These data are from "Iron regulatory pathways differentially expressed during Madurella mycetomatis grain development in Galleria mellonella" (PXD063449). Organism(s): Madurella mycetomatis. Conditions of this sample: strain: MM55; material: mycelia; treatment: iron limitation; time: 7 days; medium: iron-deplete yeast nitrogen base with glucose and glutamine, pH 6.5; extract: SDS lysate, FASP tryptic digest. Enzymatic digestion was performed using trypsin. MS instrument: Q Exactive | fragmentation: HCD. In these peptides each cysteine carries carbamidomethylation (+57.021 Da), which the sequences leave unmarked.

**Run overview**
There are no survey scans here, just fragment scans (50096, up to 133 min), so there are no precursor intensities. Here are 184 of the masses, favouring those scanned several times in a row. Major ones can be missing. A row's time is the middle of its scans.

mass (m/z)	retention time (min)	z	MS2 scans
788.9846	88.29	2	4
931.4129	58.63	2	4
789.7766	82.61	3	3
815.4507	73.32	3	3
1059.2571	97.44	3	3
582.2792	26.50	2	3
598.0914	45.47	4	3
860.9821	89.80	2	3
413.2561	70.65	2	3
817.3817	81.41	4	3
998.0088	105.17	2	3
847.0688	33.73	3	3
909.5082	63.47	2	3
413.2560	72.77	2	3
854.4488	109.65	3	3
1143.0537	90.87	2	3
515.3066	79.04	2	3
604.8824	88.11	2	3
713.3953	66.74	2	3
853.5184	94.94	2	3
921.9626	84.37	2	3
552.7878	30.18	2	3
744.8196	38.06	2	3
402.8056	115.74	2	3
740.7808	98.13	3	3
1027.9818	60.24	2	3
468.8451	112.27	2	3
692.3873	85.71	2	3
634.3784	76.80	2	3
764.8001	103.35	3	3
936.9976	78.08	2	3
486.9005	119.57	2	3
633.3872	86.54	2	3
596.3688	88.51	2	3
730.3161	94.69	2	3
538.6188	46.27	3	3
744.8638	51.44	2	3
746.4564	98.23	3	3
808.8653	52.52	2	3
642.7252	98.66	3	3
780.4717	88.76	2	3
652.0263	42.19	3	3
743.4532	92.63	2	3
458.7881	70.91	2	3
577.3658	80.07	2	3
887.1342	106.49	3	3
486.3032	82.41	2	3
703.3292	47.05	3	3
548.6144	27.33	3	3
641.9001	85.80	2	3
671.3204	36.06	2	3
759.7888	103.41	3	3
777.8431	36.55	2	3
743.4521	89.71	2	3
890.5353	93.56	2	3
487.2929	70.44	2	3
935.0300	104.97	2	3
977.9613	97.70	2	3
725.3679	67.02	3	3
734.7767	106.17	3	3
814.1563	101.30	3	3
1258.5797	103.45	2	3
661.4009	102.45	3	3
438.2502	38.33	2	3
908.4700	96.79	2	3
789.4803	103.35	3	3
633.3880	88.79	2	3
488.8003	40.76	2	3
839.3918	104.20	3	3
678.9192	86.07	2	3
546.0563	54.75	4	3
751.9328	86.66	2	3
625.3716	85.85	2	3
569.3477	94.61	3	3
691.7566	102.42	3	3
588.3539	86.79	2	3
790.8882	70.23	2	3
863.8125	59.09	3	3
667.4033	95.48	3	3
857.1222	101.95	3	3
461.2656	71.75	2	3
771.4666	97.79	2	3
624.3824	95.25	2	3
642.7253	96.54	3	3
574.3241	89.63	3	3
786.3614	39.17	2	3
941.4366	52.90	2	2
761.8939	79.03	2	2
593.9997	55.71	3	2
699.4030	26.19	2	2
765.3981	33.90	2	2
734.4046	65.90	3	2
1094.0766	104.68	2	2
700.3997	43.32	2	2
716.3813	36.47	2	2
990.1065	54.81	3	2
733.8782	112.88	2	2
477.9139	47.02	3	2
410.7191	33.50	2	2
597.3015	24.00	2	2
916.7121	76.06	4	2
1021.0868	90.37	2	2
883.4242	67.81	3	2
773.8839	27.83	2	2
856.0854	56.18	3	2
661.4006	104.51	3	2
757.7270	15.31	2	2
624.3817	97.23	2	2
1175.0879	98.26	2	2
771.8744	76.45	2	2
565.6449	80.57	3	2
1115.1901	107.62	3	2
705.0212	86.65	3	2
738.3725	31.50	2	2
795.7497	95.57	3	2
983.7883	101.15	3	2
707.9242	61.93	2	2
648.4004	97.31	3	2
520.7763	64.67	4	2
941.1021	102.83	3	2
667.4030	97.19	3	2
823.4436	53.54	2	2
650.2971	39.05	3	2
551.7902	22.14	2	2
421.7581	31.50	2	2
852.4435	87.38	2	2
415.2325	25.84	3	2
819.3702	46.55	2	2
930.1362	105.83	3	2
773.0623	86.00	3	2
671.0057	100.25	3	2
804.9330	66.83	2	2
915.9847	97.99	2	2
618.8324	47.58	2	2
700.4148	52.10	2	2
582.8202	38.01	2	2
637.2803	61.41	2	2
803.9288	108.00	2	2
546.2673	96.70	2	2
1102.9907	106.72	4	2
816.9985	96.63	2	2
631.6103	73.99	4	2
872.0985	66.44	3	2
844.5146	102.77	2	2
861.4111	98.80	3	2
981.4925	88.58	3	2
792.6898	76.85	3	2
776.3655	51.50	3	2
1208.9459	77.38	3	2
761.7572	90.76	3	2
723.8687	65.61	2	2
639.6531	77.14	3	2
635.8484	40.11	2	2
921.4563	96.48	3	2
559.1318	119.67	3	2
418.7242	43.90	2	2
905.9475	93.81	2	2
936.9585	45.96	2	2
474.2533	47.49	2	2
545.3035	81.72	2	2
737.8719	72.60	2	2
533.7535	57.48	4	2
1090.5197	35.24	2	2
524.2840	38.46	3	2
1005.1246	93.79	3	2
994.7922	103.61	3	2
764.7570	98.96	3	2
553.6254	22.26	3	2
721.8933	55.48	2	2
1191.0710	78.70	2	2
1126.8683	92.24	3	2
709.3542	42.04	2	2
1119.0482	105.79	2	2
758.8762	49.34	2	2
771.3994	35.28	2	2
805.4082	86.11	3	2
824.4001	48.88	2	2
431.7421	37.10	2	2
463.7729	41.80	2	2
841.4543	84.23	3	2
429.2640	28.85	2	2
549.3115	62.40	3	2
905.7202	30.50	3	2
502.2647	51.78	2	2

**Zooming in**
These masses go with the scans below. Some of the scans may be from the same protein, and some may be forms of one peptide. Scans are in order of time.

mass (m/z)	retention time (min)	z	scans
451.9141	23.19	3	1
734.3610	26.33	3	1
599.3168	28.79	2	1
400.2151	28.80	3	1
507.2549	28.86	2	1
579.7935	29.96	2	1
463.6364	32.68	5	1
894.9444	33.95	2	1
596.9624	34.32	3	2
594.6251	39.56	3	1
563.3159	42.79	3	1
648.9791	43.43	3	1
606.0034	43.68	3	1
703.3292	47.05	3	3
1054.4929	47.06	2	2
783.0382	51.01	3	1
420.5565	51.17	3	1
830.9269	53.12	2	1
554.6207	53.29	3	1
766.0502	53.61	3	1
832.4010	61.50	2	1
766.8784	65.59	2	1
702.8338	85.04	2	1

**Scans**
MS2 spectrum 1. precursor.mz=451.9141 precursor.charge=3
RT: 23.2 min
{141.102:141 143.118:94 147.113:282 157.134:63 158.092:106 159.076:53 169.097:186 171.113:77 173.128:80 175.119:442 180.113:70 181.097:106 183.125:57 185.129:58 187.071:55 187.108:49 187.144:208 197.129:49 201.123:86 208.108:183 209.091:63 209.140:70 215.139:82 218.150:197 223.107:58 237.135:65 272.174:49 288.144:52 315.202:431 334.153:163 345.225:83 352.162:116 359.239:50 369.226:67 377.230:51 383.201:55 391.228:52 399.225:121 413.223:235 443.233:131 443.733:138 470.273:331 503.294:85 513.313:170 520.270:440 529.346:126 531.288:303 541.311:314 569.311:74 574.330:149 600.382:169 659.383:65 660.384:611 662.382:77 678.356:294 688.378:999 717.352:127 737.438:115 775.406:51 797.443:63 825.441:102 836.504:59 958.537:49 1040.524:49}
Peptide call: RALEAFHVDPAK (secure)
Source protein: Serine hydroxymethyltransferase (MMYC01_205731, A0A175W0X3)
Assigned peaks: 147.11 = y1 +K; 218.15 = y2 +A; 315.20 = y3 +P; 470.27 = b4; 541.31 = b5 +A; 688.38 = b6 +F; 825.44 = b7 +H; 413.22 = b7²⁺; 520.27 = b9²⁺ +VD; 201.12 = y2-NH3; 513.31 = a5; 660.38 = a6; 797.44 = a7; 352.16 = int HVD

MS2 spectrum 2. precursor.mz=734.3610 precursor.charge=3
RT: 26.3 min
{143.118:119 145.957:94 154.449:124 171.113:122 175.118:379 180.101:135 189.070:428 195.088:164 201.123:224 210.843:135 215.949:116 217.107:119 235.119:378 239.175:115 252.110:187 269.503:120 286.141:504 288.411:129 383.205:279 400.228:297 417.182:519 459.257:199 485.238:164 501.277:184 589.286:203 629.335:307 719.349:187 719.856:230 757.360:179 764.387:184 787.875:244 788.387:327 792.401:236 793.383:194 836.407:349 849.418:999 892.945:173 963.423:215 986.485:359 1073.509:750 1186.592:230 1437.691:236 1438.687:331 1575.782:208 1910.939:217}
Peptide call: MGLDLPHGGHLSHGYQTPQR (secure)
Source protein: Serine hydroxymethyltransferase (MMYC01_205731, A0A175W0X3)
Assigned peaks: 175.12 = y1 +R; 400.23 = y3 +PQ; 501.28 = y4 +T; 629.34 = y5 +Q; 792.40 = y6 +Y; 849.42 = y7 +G; 986.49 = y8 +H; 1073.51 = y9 +S; 1186.59 = y10 +L; 1437.69 = y13 +GGH; 719.35 = y13²⁺; 787.88 = y14²⁺ +H; 836.41 = y15²⁺ +P; 892.95 = y16²⁺ +L; 189.07 = b2 +MG; 417.18 = b4 +LD; 764.39 = b7 +LPH; 383.21 = y3-NH3; 485.24 = y8-NH3²⁺; 143.12 = int GL-CO; 171.11 = int GL; 195.09 = int HG; 201.12 = int LS; 235.12 = int PH; 252.11 = int HGG; 286.14 = int GLD; 719.86 = y13²⁺ 13C; 1438.69 = y13 13C

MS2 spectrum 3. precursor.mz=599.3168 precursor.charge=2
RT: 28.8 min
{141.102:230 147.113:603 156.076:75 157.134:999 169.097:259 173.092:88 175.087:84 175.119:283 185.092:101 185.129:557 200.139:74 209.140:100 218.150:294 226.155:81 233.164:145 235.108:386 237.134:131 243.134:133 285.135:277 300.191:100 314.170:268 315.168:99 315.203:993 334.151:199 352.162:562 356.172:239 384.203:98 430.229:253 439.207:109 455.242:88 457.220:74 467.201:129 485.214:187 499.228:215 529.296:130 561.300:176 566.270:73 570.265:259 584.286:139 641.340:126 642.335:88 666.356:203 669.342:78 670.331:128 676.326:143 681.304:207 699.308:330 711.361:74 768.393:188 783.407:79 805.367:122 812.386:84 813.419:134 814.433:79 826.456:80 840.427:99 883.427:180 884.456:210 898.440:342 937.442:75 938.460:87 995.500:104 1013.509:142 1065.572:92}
Relative to scan 1, this peptide measures about 156.10 Da lighter. The peaks in common include that scan's y1, y2 and y3. Shifted by that mass: that scan's b4 to 314.17 (b3 here), b7 to 669.34 (b6 here).
Peptide call: ALEAFHVDPAK (secure)
Source protein: Serine hydroxymethyltransferase (MMYC01_205731, A0A175W0X3)
Assigned peaks: 147.11 = y1 +K; 218.15 = y2 +A; 315.20 = y3 +P; 430.23 = y4 +D; 529.30 = y5 +V; 666.36 = y6 +H; 813.42 = y7 +F; 884.46 = y8 +A; 1013.51 = y9 +E; 185.13 = b2 +AL; 314.17 = b3 +E; 669.34 = b6 +AFH; 768.39 = b7 +V; 883.43 = b8 +D; 200.14 = y2-H2O; 995.50 = y9-H2O; 157.13 = a2; 641.34 = a6; 141.10 = int PA-CO; 169.10 = int PA; 209.14 = int HV-CO; 237.13 = int HV; 243.13 = int LE; 285.14 = int FH; 352.16 = int HVD; 356.17 = int AFH; 384.20 = int FHV; 455.24 = int AFHV; 485.21 = int EAFH; 499.23 = int FHVD

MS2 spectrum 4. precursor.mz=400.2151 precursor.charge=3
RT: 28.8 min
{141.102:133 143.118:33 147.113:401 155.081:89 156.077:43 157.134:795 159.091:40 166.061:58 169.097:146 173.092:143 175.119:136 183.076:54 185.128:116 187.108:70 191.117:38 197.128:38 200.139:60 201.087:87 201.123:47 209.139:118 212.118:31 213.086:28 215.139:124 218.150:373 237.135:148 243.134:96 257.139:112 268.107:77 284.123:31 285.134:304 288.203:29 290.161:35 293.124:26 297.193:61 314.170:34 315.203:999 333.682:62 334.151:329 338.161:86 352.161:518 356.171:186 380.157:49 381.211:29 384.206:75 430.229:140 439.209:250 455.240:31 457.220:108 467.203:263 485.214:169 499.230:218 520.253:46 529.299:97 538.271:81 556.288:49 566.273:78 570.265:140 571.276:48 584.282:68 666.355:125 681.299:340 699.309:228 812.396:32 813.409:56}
Peptide call: ALEAFHVDPAK selected as M+1 (secure)
Source protein: Serine hydroxymethyltransferase (MMYC01_205731, A0A175W0X3)
Assigned peaks: 147.11 = y1 +K; 218.15 = y2 +A; 315.20 = y3 +P; 430.23 = y4 +D; 529.30 = y5 +V; 666.36 = y6 +H; 333.68 = y6²⁺; 185.13 = b2 +AL; 314.17 = b3 +E; 200.14 = y2-H2O; 201.12 = y2-NH3; 297.19 = y3-H2O; 157.13 = a2; 284.12 = int DPA; 352.16 = int HVD; 356.17 = int AFH; 384.21 = int FHV; 455.24 = int AFHV; 485.21 = int EAFH; 499.23 = int FHVD

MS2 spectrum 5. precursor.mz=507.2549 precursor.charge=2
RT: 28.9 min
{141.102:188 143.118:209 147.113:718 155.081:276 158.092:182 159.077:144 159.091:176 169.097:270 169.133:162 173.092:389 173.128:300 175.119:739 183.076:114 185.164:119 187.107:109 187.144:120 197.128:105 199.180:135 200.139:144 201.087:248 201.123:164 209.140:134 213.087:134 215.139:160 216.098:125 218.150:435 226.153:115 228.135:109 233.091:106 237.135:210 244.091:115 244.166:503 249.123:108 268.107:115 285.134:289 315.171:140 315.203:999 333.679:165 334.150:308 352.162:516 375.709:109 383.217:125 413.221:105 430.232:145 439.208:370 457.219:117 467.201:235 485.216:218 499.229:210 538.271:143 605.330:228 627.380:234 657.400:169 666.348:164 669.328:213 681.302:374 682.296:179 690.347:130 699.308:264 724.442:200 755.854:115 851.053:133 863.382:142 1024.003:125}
Against scan 3, this peptide measures about 184.12 Da lighter. The peaks in common include that scan's y1, y2, y3, y4 and y6. Shifted by that mass: that scan's b6 to 485.22 (b4 here), b8 to 699.31 (b6 here).
Peptide call: EAFHVDPAK (secure)
Source protein: Serine hydroxymethyltransferase (MMYC01_205731, A0A175W0X3)
Assigned peaks: 147.11 = y1 +K; 218.15 = y2 +A; 315.20 = y3 +P; 430.23 = y4 +D; 666.35 = y6 +HV; 333.68 = y6²⁺; 201.09 = b2 +EA; 485.22 = b4 +FH; 699.31 = b6 +VD; 200.14 = y2-H2O; 201.12 = y2-NH3; 183.08 = b2-H2O; 467.20 = b4-H2O; 681.30 = b6-H2O; 173.09 = a2; 457.22 = a4; 352.16 = int HVD; 499.23 = int FHVD

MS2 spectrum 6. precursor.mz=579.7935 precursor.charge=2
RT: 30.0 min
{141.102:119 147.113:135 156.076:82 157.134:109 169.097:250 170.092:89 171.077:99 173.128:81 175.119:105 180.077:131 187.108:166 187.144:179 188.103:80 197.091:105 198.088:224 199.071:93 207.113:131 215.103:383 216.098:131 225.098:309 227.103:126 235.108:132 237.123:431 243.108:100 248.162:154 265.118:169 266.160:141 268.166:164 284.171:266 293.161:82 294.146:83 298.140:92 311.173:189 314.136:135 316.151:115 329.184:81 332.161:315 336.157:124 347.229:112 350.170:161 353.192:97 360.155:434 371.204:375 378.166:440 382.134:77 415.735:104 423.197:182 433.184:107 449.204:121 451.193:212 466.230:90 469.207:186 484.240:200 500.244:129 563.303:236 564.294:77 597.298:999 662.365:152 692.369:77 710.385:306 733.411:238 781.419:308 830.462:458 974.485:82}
Peptide call: [Acetyl]-ATYALPESHK (secure)
Source protein: Serine hydroxymethyltransferase (MMYC01_205731, A0A175W0X3)
Assigned peaks: 147.11 = y1 +K; 284.17 = y2 +H; 371.20 = y3 +S; 500.24 = y4 +E; 597.30 = y5 +P; 710.39 = y6 +L; 781.42 = y7 +A; 215.10 = b2 +[Acetyl]-AT; 378.17 = b3 +Y; 449.20 = b4 +A; 266.16 = y2-H2O; 353.19 = y3-H2O; 692.37 = y6-H2O; 197.09 = b2-H2O; 360.16 = b3-H2O; 187.11 = a2; 350.17 = a3; 314.14 = int PES; 336.16 = int TYA; 451.19 = int PESH
Likely also present: QSLPAVSEVTK (2+), giving 216.10 = b2; 248.16 = y2; 329.18 = b3; 347.23 = y3; 563.30 = y5; 733.41 = y7; 830.46 = y8

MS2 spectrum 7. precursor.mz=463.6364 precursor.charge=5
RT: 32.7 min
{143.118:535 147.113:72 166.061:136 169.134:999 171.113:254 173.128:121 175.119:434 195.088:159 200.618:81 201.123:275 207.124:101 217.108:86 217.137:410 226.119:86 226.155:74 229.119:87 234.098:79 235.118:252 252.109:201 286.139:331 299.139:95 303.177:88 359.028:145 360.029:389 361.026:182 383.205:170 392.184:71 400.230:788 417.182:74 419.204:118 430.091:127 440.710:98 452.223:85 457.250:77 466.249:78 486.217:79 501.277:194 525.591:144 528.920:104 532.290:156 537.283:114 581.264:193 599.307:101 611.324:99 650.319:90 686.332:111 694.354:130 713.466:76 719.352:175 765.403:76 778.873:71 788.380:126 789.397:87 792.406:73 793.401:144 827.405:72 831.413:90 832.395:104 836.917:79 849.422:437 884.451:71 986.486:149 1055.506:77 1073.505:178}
Against scan 2, this peptide measures about 113.08 Da heavier. The peaks in common include scan 2's y1, y3, y4, y6, y7, y8, y9 and y13²⁺.
Peptide call: LMGLDLPHGGHLSHGYQTPQR (secure)
Source protein: Serine hydroxymethyltransferase (MMYC01_205731, A0A175W0X3)
Assigned peaks: 175.12 = y1 +R; 303.18 = y2 +Q; 400.23 = y3 +P; 200.62 = y3²⁺; 501.28 = y4 +T; 792.41 = y6 +YQ; 849.42 = y7 +G; 986.49 = y8 +H; 1073.51 = y9 +S; 719.35 = y13²⁺; 525.59 = y14³⁺ +H; 383.21 = y3-NH3; 611.32 = y5-H2O; 831.41 = y7-H2O; 832.40 = y7-NH3; 1055.51 = y9-H2O; 778.87 = y14-H2O²⁺; 827.41 = y15-H2O²⁺; 217.14 = a2; 252.11 = int HGG; 286.14 = int GLD; 417.18 = int MGLD; 486.22 = int PHGGH; 599.31 = int PHGGHL

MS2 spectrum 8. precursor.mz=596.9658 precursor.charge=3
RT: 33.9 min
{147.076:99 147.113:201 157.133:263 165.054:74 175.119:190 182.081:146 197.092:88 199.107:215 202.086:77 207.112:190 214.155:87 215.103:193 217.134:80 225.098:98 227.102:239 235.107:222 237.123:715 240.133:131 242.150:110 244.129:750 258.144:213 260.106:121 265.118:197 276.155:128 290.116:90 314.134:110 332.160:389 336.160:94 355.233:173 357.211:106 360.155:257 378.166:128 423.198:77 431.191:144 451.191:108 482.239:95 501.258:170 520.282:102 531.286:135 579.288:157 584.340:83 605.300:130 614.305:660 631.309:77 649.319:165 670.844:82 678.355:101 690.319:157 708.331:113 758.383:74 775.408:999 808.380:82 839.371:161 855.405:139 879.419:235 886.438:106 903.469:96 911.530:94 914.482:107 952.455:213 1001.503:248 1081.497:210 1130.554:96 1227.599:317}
Against scan 6, the neutral mass is about 630.30 Da heavier. Shared peaks include scan 6's b2, b3 and y1. Moved by the same mass: scan 6's y2 to 914.48 (y7 here), y3 to 1001.50 (y8 here), y4 to 1130.55 (y9 here), y5 to 1227.60 (y10 here).
Peptide call: [Acetyl]-ATYALPESHKEMLEK (secure)
Source protein: Serine hydroxymethyltransferase (MMYC01_205731, A0A175W0X3)
Assigned peaks: 147.11 = y1 +K; 276.16 = y2 +E; 520.28 = y4 +ML; 649.32 = y5 +E; 914.48 = y7 +HK; 1001.50 = y8 +S; 501.26 = y8²⁺; 1130.55 = y9 +E; 1227.60 = y10 +P; 614.31 = y10²⁺; 670.84 = y11²⁺ +L; 215.10 = b2 +[Acetyl]-AT; 378.17 = b3 +Y; 258.14 = y2-H2O; 631.31 = y5-H2O; 605.30 = y10-H2O²⁺; 197.09 = b2-H2O; 360.16 = b3-H2O; 431.19 = b4-H2O; 314.13 = int PES; 451.19 = int PESH; 482.24 = int ESHK; 579.29 = int PESHK; 708.33 = int PESHKE

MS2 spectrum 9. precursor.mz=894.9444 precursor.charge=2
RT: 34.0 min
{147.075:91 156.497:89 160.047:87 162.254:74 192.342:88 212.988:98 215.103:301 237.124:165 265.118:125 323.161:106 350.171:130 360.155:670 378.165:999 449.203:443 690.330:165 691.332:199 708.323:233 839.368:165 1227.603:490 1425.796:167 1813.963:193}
Same neutral mass as scan 8, at another charge and at about the same time. Recurring here: that scan's b2, b3 and y10.
Peptide call: [Acetyl]-ATYALPESHKEMLEK (probable)
Source protein: Serine hydroxymethyltransferase (MMYC01_205731, A0A175W0X3)
Assigned peaks: 1227.60 = y10; 215.10 = b2 +[Acetyl]-AT; 378.17 = b3 +Y; 449.20 = b4 +A; 360.16 = b3-H2O; 350.17 = a3; 237.12 = int TY-CO; 265.12 = int TY

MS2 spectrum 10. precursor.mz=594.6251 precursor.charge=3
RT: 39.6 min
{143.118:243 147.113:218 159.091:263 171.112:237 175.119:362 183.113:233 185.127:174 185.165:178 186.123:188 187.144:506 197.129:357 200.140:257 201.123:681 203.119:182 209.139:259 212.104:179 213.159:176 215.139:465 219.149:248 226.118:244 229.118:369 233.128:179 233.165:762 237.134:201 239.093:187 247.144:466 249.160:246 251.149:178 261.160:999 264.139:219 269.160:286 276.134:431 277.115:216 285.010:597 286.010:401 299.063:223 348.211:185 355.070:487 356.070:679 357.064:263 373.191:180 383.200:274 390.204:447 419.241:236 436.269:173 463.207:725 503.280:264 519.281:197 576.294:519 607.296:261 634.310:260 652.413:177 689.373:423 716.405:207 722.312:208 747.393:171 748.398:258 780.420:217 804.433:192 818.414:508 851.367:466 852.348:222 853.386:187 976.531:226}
Peptide call: GGNQHIDEIELLCQR (secure)
Source protein: Serine hydroxymethyltransferase (MMYC01_205731, A0A175W0X3)
Assigned peaks: 175.12 = y1 +R; 463.21 = y3 +CQ; 576.29 = y4 +L; 689.37 = y5 +L; 818.41 = y6 +E; 607.30 = b6; 722.31 = b7 +D; 851.37 = b8 +E; 239.09 = b5-NH3²⁺

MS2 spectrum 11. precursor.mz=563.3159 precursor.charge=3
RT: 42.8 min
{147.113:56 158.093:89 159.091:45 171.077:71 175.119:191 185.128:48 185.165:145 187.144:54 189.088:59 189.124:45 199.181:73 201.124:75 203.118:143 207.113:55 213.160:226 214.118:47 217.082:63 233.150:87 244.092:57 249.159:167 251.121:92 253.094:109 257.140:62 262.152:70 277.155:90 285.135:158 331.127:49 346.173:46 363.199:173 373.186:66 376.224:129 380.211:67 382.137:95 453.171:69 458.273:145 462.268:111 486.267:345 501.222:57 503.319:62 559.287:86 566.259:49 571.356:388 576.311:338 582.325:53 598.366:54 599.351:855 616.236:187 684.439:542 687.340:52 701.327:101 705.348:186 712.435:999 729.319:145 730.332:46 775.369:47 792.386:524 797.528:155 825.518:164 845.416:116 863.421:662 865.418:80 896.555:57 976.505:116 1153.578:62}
Peptide call: RESIILIASENVTSR (secure)
Source protein: Serine hydroxymethyltransferase (MMYC01_205731, A0A175W0X3)
Assigned peaks: 175.12 = y1 +R; 262.15 = y2 +S; 363.20 = y3 +T; 462.27 = y4 +V; 576.31 = y5 +N; 705.35 = y6 +E; 792.39 = y7 +S; 863.42 = y8 +A; 976.51 = y9 +I; 373.19 = b3 +RES; 486.27 = b4 +I; 599.35 = b5 +I; 712.44 = b6 +L; 825.52 = b7 +I; 896.56 = b8 +A; 158.09 = y1-NH3; 346.17 = y3-NH3; 559.29 = y5-NH3; 687.34 = y6-H2O; 845.42 = y8-H2O; 582.33 = b5-NH3; 458.27 = a4; 571.36 = a5; 684.44 = a6; 797.53 = a7; 171.08 = int TS-H2O; 185.13 = int IA; 189.09 = int TS; 201.12 = int SI; 214.12 = int NV; 217.08 = int ES; 244.09 = int EN; 331.13 = int SEN

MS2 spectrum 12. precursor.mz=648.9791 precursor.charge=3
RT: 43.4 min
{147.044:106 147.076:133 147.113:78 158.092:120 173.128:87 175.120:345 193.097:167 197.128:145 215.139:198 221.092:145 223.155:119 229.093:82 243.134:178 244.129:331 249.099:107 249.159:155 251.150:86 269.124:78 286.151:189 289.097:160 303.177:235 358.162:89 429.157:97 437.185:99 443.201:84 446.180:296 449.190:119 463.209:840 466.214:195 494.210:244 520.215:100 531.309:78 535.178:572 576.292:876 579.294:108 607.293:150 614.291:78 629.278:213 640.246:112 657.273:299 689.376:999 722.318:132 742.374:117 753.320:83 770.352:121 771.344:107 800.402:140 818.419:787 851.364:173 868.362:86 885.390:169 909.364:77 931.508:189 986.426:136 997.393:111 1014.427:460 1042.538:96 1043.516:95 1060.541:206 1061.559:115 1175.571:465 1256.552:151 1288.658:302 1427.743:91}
Against scan 10, this peptide measures about 163.06 Da heavier. Recurring here: that scan's y1, y3, y4, y5 and y6. Shifted by that mass: scan 10's b6 to 770.35 (b7 here), b7 to 885.39 (b8 here), b8 to 1014.43 (b9 here).
Peptide call: YGGNQHIDEIELLCQR (secure)
Source protein: Serine hydroxymethyltransferase (MMYC01_205731, A0A175W0X3)
Assigned peaks: 175.12 = y1 +R; 303.18 = y2 +Q; 463.21 = y3 +C; 576.29 = y4 +L; 689.38 = y5 +L; 818.42 = y6 +E; 931.51 = y7 +I; 1060.54 = y8 +E; 1175.57 = y9 +D; 1288.66 = y10 +I; 221.09 = b2 +YG; 520.22 = b5 +GNQ; 657.27 = b6 +H; 770.35 = b7 +I; 885.39 = b8 +D; 443.20 = b8²⁺; 1014.43 = b9 +E; 1256.55 = b11 +IE; 158.09 = y1-NH3; 286.15 = y2-NH3; 446.18 = y3-NH3; 800.40 = y6-H2O; 1042.54 = y8-H2O; 1043.52 = y8-NH3; 640.25 = b6-NH3; 868.36 = b8-NH3; 997.39 = b9-NH3; 193.10 = a2; 629.28 = a6; 986.43 = a9; 215.14 = int EI-CO; 223.16 = int HI-CO; 229.09 = int GGN; 243.13 = int EI; 251.15 = int HI; 289.10 = int CQ; 358.16 = int IDE

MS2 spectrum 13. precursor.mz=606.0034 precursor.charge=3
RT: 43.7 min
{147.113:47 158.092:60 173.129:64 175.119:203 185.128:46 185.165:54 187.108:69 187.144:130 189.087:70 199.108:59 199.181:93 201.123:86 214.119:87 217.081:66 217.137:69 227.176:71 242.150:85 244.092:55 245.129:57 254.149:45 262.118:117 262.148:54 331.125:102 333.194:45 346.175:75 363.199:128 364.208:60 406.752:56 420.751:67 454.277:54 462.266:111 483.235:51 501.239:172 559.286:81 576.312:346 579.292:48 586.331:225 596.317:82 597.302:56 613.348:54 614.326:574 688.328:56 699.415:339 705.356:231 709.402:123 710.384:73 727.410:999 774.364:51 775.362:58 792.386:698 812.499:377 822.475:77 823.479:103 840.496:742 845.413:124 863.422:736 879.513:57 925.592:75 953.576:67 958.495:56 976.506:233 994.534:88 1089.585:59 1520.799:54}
Against scan 11, the neutral mass is about 128.06 Da heavier. The peaks in common include that scan's y2, y3, y4, y5, y6, y7, y8 and y9. Shifted by that mass: scan 11's b3 to 501.24 (b4 here), b4 to 614.33 (b5 here), b5 to 727.41 (b6 here), b6 to 840.50 (b7 here), b7 to 953.58 (b8 here).
Peptide call: QRESIILIASENVTSR (secure)
Source protein: Serine hydroxymethyltransferase (MMYC01_205731, A0A175W0X3)
Assigned peaks: 175.12 = y1 +R; 262.15 = y2 +S; 363.20 = y3 +T; 462.27 = y4 +V; 576.31 = y5 +N; 705.36 = y6 +E; 792.39 = y7 +S; 863.42 = y8 +A; 976.51 = y9 +I; 1089.59 = y10 +L; 501.24 = b4; 614.33 = b5 +I; 727.41 = b6 +I; 364.21 = b6²⁺; 840.50 = b7 +L; 420.75 = b7²⁺; 953.58 = b8 +I; 158.09 = y1-NH3; 346.18 = y3-NH3; 559.29 = y5-NH3; 688.33 = y6-NH3; 775.36 = y7-NH3; 845.41 = y8-H2O; 958.50 = y9-H2O; 483.24 = b4-H2O; 596.32 = b5-H2O; 597.30 = b5-NH3; 709.40 = b6-H2O; 710.38 = b6-NH3; 822.48 = b7-H2O; 586.33 = a5; 699.42 = a6; 812.50 = a7; 173.13 = int SI-CO; 185.13 = int IA; 189.09 = int TS; 199.18 = int II-CO; 201.12 = int SI; 214.12 = int NV; 217.08 = int ES; 227.18 = int II; 244.09 = int EN; 331.13 = int SEN

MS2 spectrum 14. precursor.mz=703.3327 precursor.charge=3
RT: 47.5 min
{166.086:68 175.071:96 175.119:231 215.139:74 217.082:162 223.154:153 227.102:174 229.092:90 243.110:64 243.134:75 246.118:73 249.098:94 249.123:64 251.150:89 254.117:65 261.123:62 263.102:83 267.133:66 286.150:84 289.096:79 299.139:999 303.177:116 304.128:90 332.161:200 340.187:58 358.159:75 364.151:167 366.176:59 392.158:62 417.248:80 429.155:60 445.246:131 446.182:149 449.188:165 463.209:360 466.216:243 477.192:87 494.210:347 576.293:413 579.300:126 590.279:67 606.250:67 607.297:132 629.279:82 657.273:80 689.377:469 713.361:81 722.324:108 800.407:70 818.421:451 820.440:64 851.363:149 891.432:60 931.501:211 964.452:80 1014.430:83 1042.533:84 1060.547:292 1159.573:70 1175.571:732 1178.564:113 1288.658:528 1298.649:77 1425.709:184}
Relative to scan 12, this peptide measures about 163.06 Da heavier. The peaks in common include scan 12's y3, y4, y5, y6, y7, y8, y9 and y10.
Peptide call: YYGGNQHIDEIELLCQR (secure)
Source protein: Serine hydroxymethyltransferase (MMYC01_205731, A0A175W0X3)
Assigned peaks: 175.12 = y1 +R; 303.18 = y2 +Q; 463.21 = y3 +C; 576.29 = y4 +L; 689.38 = y5 +L; 818.42 = y6 +E; 931.50 = y7 +I; 1060.55 = y8 +E; 1175.57 = y9 +D; 1288.66 = y10 +I; 1425.71 = y11 +H; 713.36 = y11²⁺; 891.43 = y15²⁺; 286.15 = y2-NH3; 446.18 = y3-NH3; 800.41 = y6-H2O; 1042.53 = y8-H2O; 964.45 = y16-NH3²⁺; 299.14 = a2; 215.14 = int EI-CO; 223.15 = int HI-CO; 229.09 = int GGN; 243.11 = int NQ; 243.13 = int EI; 251.15 = int HI; 289.10 = int CQ; 358.16 = int IDE; 366.18 = int HID; 392.16 = int YGGN

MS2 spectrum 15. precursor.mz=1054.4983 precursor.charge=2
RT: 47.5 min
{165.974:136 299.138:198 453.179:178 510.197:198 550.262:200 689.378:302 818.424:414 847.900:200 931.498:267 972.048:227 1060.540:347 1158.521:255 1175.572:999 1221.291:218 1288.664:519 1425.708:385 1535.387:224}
Same neutral mass as scan 14, in a different charge state and at about the same time. Recurring here: that scan's y5, y6, y7, y8, y9, y10 and y11.
Peptide call: YYGGNQHIDEIELLCQR (probable)
Source protein: Serine hydroxymethyltransferase (MMYC01_205731, A0A175W0X3)
Assigned peaks: 689.38 = y5; 818.42 = y6 +E; 931.50 = y7 +I; 1060.54 = y8 +E; 1175.57 = y9 +D; 1288.66 = y10 +I; 1425.71 = y11 +H; 299.14 = a2

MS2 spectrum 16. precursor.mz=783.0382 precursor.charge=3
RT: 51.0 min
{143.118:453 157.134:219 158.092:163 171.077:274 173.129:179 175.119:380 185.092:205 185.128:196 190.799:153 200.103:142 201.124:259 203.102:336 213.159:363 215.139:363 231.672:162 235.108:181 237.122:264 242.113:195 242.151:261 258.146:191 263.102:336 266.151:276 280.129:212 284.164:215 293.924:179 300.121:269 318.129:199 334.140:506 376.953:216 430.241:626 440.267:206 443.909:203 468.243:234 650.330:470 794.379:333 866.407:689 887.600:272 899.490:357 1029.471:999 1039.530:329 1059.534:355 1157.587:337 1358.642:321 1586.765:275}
Peptide call: AVFDALGSPMSNKYSEGYPGTR (probable)
Source protein: Serine hydroxymethyltransferase (MMYC01_205731, A0A175W0X3)
Assigned peaks: 175.12 = y1 +R; 430.24 = y4 +PGT; 650.33 = y6 +GY; 866.41 = y8 +SE; 1029.47 = y9 +Y; 1358.64 = y12 +SNK; 158.09 = y1-NH3; 143.12 = a2; 242.11 = int GSP; 242.15 = int ALG; 258.15 = int LGS; 334.14 = int FDA

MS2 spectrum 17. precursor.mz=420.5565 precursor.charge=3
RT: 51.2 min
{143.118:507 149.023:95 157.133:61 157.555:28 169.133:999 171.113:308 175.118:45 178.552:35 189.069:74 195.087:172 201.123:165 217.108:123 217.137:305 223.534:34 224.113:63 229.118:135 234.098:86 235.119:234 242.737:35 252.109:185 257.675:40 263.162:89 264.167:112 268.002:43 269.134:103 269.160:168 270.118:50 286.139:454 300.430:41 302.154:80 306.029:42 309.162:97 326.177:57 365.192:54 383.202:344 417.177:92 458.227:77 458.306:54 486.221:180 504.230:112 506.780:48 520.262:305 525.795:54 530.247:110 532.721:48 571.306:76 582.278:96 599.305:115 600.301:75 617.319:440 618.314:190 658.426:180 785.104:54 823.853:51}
Peptide call: LMGLDLPHGGHL (secure)
Source protein: Serine hydroxymethyltransferase (MMYC01_205731, A0A175W0X3)
Assigned peaks: 269.16 = y2 +HL; 326.18 = y3 +G; 383.20 = y4 +G; 520.26 = y5 +H; 617.32 = y6 +P; 309.16 = y6²⁺; 302.15 = b3 +LMG; 365.19 = y4-H2O; 217.14 = a2; 252.11 = int HGG; 286.14 = int GLD; 417.18 = int MGLD; 486.22 = int PHGGH

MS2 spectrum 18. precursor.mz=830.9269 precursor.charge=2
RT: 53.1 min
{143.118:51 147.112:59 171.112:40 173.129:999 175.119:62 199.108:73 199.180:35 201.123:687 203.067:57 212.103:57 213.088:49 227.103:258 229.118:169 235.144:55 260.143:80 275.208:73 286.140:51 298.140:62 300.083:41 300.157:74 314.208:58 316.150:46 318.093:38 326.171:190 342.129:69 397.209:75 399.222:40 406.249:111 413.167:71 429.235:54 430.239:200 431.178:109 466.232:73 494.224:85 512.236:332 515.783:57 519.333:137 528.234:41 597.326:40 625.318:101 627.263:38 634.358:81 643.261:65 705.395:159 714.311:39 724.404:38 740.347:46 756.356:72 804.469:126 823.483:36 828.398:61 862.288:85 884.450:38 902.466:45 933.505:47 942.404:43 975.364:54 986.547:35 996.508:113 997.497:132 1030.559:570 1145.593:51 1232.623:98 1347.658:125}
Peptide call: SLLDSDPEVADIMKK (secure)
Source protein: Serine hydroxymethyltransferase (MMYC01_205731, A0A175W0X3)
Assigned peaks: 147.11 = y1 +K; 275.21 = y2 +K; 406.25 = y3 +M; 519.33 = y4 +I; 634.36 = y5 +D; 705.40 = y6 +A; 804.47 = y7 +V; 933.51 = y8 +E; 1030.56 = y9 +P; 515.78 = y9²⁺; 1145.59 = y10 +D; 1232.62 = y11 +S; 1347.66 = y12 +D; 201.12 = b2 +SL; 314.21 = b3 +L; 429.24 = b4 +D; 173.13 = a2; 143.12 = int VA-CO; 171.11 = int VA; 199.11 = int PE-CO; 203.07 = int DS; 213.09 = int DP; 227.10 = int PE; 229.12 = int LD; 260.14 = int MK; 286.14 = int VAD; 298.14 = int LDS-H2O; 300.08 = int DSD-H2O; 300.16 = int EVA; 316.15 = int LDS; 318.09 = int DSD; 326.17 = int PEV; 342.13 = int DPE; 397.21 = int PEVA; 399.22 = int VADI; 431.18 = int LDSD; 512.24 = int PEVAD; 625.32 = int PEVADI

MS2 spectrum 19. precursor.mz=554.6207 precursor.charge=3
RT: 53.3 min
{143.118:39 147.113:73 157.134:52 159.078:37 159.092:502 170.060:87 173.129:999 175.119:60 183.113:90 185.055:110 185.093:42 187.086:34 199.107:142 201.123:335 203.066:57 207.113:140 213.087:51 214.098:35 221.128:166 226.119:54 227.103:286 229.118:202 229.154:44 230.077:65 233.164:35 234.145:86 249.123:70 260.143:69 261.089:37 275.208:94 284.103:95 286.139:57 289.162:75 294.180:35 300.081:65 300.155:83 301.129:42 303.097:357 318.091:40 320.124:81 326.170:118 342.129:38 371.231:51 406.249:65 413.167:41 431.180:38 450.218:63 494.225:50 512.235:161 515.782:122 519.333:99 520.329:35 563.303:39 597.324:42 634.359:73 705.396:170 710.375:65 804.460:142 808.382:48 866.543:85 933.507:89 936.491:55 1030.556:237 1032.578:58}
Peptide call: SLLDSDPEVADIMKK selected as M+1 (secure)
Source protein: Serine hydroxymethyltransferase (MMYC01_205731, A0A175W0X3)
Assigned peaks: 147.11 = y1 +K; 275.21 = y2 +K; 406.25 = y3 +M; 519.33 = y4 +I; 634.36 = y5 +D; 705.40 = y6 +A; 804.46 = y7 +V; 933.51 = y8 +E; 1030.56 = y9 +P; 515.78 = y9²⁺; 201.12 = b2 +SL; 183.11 = b2-H2O; 173.13 = a2; 286.14 = int VAD; 300.08 = int DSD-H2O; 300.16 = int EVA; 318.09 = int DSD; 326.17 = int PEV; 342.13 = int DPE; 431.18 = int LDSD; 512.24 = int PEVAD

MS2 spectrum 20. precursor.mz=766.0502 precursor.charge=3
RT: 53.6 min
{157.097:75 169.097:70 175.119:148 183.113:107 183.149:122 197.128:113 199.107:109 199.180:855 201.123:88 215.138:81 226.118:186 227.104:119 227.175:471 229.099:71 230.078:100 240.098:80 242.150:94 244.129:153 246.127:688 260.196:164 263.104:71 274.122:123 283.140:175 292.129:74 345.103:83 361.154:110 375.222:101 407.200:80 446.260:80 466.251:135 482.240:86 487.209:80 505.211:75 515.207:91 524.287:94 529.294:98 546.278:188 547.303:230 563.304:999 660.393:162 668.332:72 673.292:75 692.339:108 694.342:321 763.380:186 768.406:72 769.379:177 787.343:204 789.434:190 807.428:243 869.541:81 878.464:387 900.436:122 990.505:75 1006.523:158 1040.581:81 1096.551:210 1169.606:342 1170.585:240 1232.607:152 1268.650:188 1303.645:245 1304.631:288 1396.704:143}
Peptide call: CLSGSPANLQVYQAIMPPHGR (secure)
Source protein: Serine hydroxymethyltransferase (MMYC01_205731, A0A175W0X3)
Assigned peaks: 175.12 = y1 +R; 466.25 = y4 +PHG; 563.30 = y5 +P; 694.34 = y6 +M; 807.43 = y7 +I; 878.46 = y8 +A; 1006.52 = y9 +Q; 1169.61 = y10 +Y; 1268.65 = y11 +V; 1396.70 = y12 +Q; 274.12 = b2 +CL; 361.15 = b3 +S; 505.21 = b5 +GS; 673.29 = b7 +PA; 787.34 = b8 +N; 900.44 = b9 +L; 546.28 = y5-NH3; 246.13 = a2; 169.10 = int PA; 183.11 = int LS-H2O; 201.12 = int LS; 229.10 = int MP; 242.15 = int LQ; 283.14 = int PAN; 292.13 = int YQ

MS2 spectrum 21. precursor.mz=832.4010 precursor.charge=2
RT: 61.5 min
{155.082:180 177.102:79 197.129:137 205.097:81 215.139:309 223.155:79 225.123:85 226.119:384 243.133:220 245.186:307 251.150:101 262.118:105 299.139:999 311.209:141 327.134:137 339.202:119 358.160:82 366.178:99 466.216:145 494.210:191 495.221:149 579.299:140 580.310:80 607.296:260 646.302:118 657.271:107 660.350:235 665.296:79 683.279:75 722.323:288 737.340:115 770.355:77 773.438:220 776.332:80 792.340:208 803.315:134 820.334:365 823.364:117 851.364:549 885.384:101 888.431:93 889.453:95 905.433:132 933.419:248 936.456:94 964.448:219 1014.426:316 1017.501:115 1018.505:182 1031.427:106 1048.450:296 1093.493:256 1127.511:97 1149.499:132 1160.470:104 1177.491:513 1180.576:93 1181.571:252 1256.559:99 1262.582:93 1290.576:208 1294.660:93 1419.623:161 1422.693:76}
Peptide call: YYGGNQHIDEIELL (secure)
Source protein: Serine hydroxymethyltransferase (MMYC01_205731, A0A175W0X3)
Assigned peaks: 245.19 = y2 +LL; 327.13 = b2 +YY; 683.28 = b6; 820.33 = b7 +H; 933.42 = b8 +I; 1048.45 = b9 +D; 1177.49 = b10 +E; 1290.58 = b11 +I; 1419.62 = b12 +E; 803.32 = b7-NH3; 1031.43 = b9-NH3; 1160.47 = b10-NH3; 299.14 = a2; 792.34 = a7; 905.43 = a8; 1149.50 = a10; 1262.58 = a11; 358.16 = int IDE; 366.18 = int HID; 495.22 = int HIDE

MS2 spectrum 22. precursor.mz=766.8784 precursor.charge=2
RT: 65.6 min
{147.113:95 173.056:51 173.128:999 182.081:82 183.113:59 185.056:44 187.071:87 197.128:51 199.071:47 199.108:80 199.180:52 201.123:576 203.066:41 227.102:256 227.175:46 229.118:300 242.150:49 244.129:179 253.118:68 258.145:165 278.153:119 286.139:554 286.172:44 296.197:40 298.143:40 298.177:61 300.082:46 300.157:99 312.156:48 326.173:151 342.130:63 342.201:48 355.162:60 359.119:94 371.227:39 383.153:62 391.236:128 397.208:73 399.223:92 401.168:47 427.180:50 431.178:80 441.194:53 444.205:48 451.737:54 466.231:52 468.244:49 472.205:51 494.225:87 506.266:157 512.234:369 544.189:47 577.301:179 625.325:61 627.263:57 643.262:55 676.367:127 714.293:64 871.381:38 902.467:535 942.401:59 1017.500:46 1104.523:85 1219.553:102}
Against scan 18, this peptide measures about 128.10 Da lighter. The peaks in common include that scan's b2 and y1. Shifted by that mass: that scan's y3 to 278.15 (y2 here), y4 to 391.24 (y3 here), y5 to 506.27 (y4 here), y6 to 577.30 (y5 here), y7 to 676.37 (y6 here).
Peptide call: SLLDSDPEVADIMK (secure)
Source protein: Serine hydroxymethyltransferase (MMYC01_205731, A0A175W0X3)
Assigned peaks: 147.11 = y1 +K; 278.15 = y2 +M; 391.24 = y3 +I; 506.27 = y4 +D; 577.30 = y5 +A; 676.37 = y6 +V; 902.47 = y8 +PE; 451.74 = y8²⁺; 1017.50 = y9 +D; 1104.52 = y10 +S; 1219.55 = y11 +D; 201.12 = b2 +SL; 183.11 = b2-H2O; 296.20 = b3-H2O; 173.13 = a2; 185.06 = int DS-H2O; 187.07 = int AD; 199.11 = int PE-CO; 199.18 = int LL-CO; 203.07 = int DS; 227.10 = int PE; 227.18 = int LL; 229.12 = int LD; 286.14 = int VAD; 300.16 = int EVA; 326.17 = int PEV; 342.13 = int DPE; 342.20 = int LLD; 397.21 = int PEVA; 399.22 = int VADI; 431.18 = int LDSD; 512.23 = int PEVAD

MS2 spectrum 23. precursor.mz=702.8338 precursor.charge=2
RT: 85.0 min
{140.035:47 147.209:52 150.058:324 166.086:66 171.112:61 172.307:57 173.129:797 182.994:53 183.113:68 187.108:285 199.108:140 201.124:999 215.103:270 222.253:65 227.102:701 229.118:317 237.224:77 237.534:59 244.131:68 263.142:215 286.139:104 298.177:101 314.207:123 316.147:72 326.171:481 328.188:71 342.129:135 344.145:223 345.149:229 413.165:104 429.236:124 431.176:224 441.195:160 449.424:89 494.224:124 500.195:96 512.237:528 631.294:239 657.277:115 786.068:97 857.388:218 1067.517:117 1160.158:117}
Compared with scan 22, this peptide measures about 128.09 Da lighter. Shared peaks include scan 22's b2. Moved by the same mass: scan 22's y2 to 150.06 (y1 here), y3 to 263.14 (y2 here).
Peptide call: SLLDSDPEVADIM (secure)
Source protein: Serine hydroxymethyltransferase (MMYC01_205731, A0A175W0X3)
Assigned peaks: 150.06 = y1 +M; 263.14 = y2 +I; 201.12 = b2 +SL; 314.21 = b3 +L; 429.24 = b4 +D; 631.29 = b6 +SD; 857.39 = b8 +PE; 183.11 = b2-H2O; 173.13 = a2; 286.14 = int VAD; 326.17 = int PEV; 342.13 = int DPE; 431.18 = int LDSD; 441.20 = int DPEV; 512.24 = int PEVAD

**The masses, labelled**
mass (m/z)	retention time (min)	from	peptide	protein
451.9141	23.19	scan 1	RALEAFHVDPAK	Serine hydroxymethyltransferase (A0A175W0X3)
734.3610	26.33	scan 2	MGLDLPHGGHLSHGYQTPQR	Serine hydroxymethyltransferase (A0A175W0X3)
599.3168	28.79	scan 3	ALEAFHVDPAK	Serine hydroxymethyltransferase (A0A175W0X3)
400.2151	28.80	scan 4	ALEAFHVDPAK selected as M+1	Serine hydroxymethyltransferase (A0A175W0X3)
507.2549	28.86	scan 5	EAFHVDPAK	Serine hydroxymethyltransferase (A0A175W0X3)
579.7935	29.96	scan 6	[Acetyl]-ATYALPESHK	Serine hydroxymethyltransferase (A0A175W0X3)
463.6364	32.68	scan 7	LMGLDLPHGGHLSHGYQTPQR	Serine hydroxymethyltransferase (A0A175W0X3)
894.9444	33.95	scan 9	[Acetyl]-ATYALPESHKEMLEK	Serine hydroxymethyltransferase (A0A175W0X3)
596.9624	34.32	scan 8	[Acetyl]-ATYALPESHKEMLEK	Serine hydroxymethyltransferase (A0A175W0X3)
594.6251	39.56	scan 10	GGNQHIDEIELLCQR	Serine hydroxymethyltransferase (A0A175W0X3)
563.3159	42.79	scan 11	RESIILIASENVTSR	Serine hydroxymethyltransferase (A0A175W0X3)
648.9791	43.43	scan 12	YGGNQHIDEIELLCQR	Serine hydroxymethyltransferase (A0A175W0X3)
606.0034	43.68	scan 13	QRESIILIASENVTSR	Serine hydroxymethyltransferase (A0A175W0X3)
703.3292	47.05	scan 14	YYGGNQHIDEIELLCQR	Serine hydroxymethyltransferase (A0A175W0X3)
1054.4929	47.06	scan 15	YYGGNQHIDEIELLCQR	Serine hydroxymethyltransferase (A0A175W0X3)
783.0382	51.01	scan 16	AVFDALGSPMSNKYSEGYPGTR	Serine hydroxymethyltransferase (A0A175W0X3)
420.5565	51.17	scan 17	LMGLDLPHGGHL	Serine hydroxymethyltransferase (A0A175W0X3)
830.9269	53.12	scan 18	SLLDSDPEVADIMKK	Serine hydroxymethyltransferase (A0A175W0X3)
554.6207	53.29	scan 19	SLLDSDPEVADIMKK selected as M+1	Serine hydroxymethyltransferase (A0A175W0X3)
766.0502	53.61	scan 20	CLSGSPANLQVYQAIMPPHGR	Serine hydroxymethyltransferase (A0A175W0X3)
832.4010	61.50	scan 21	YYGGNQHIDEIELL	Serine hydroxymethyltransferase (A0A175W0X3)
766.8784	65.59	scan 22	SLLDSDPEVADIMK	Serine hydroxymethyltransferase (A0A175W0X3)
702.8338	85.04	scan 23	SLLDSDPEVADIM	Serine hydroxymethyltransferase (A0A175W0X3)

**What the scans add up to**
- Scans 1, 2, 3, 4, 5, 6, 7, 8, 9, 10, 11, 12, 13, 14, 15, 16, 17, 18, 19, 20, 21, 22 and 23: 19 peptides of Serine hydroxymethyltransferase (MMYC01_205731, A0A175W0X3). These scans cover residues 2-31, 36-102 and 109-150 of its 480 residues.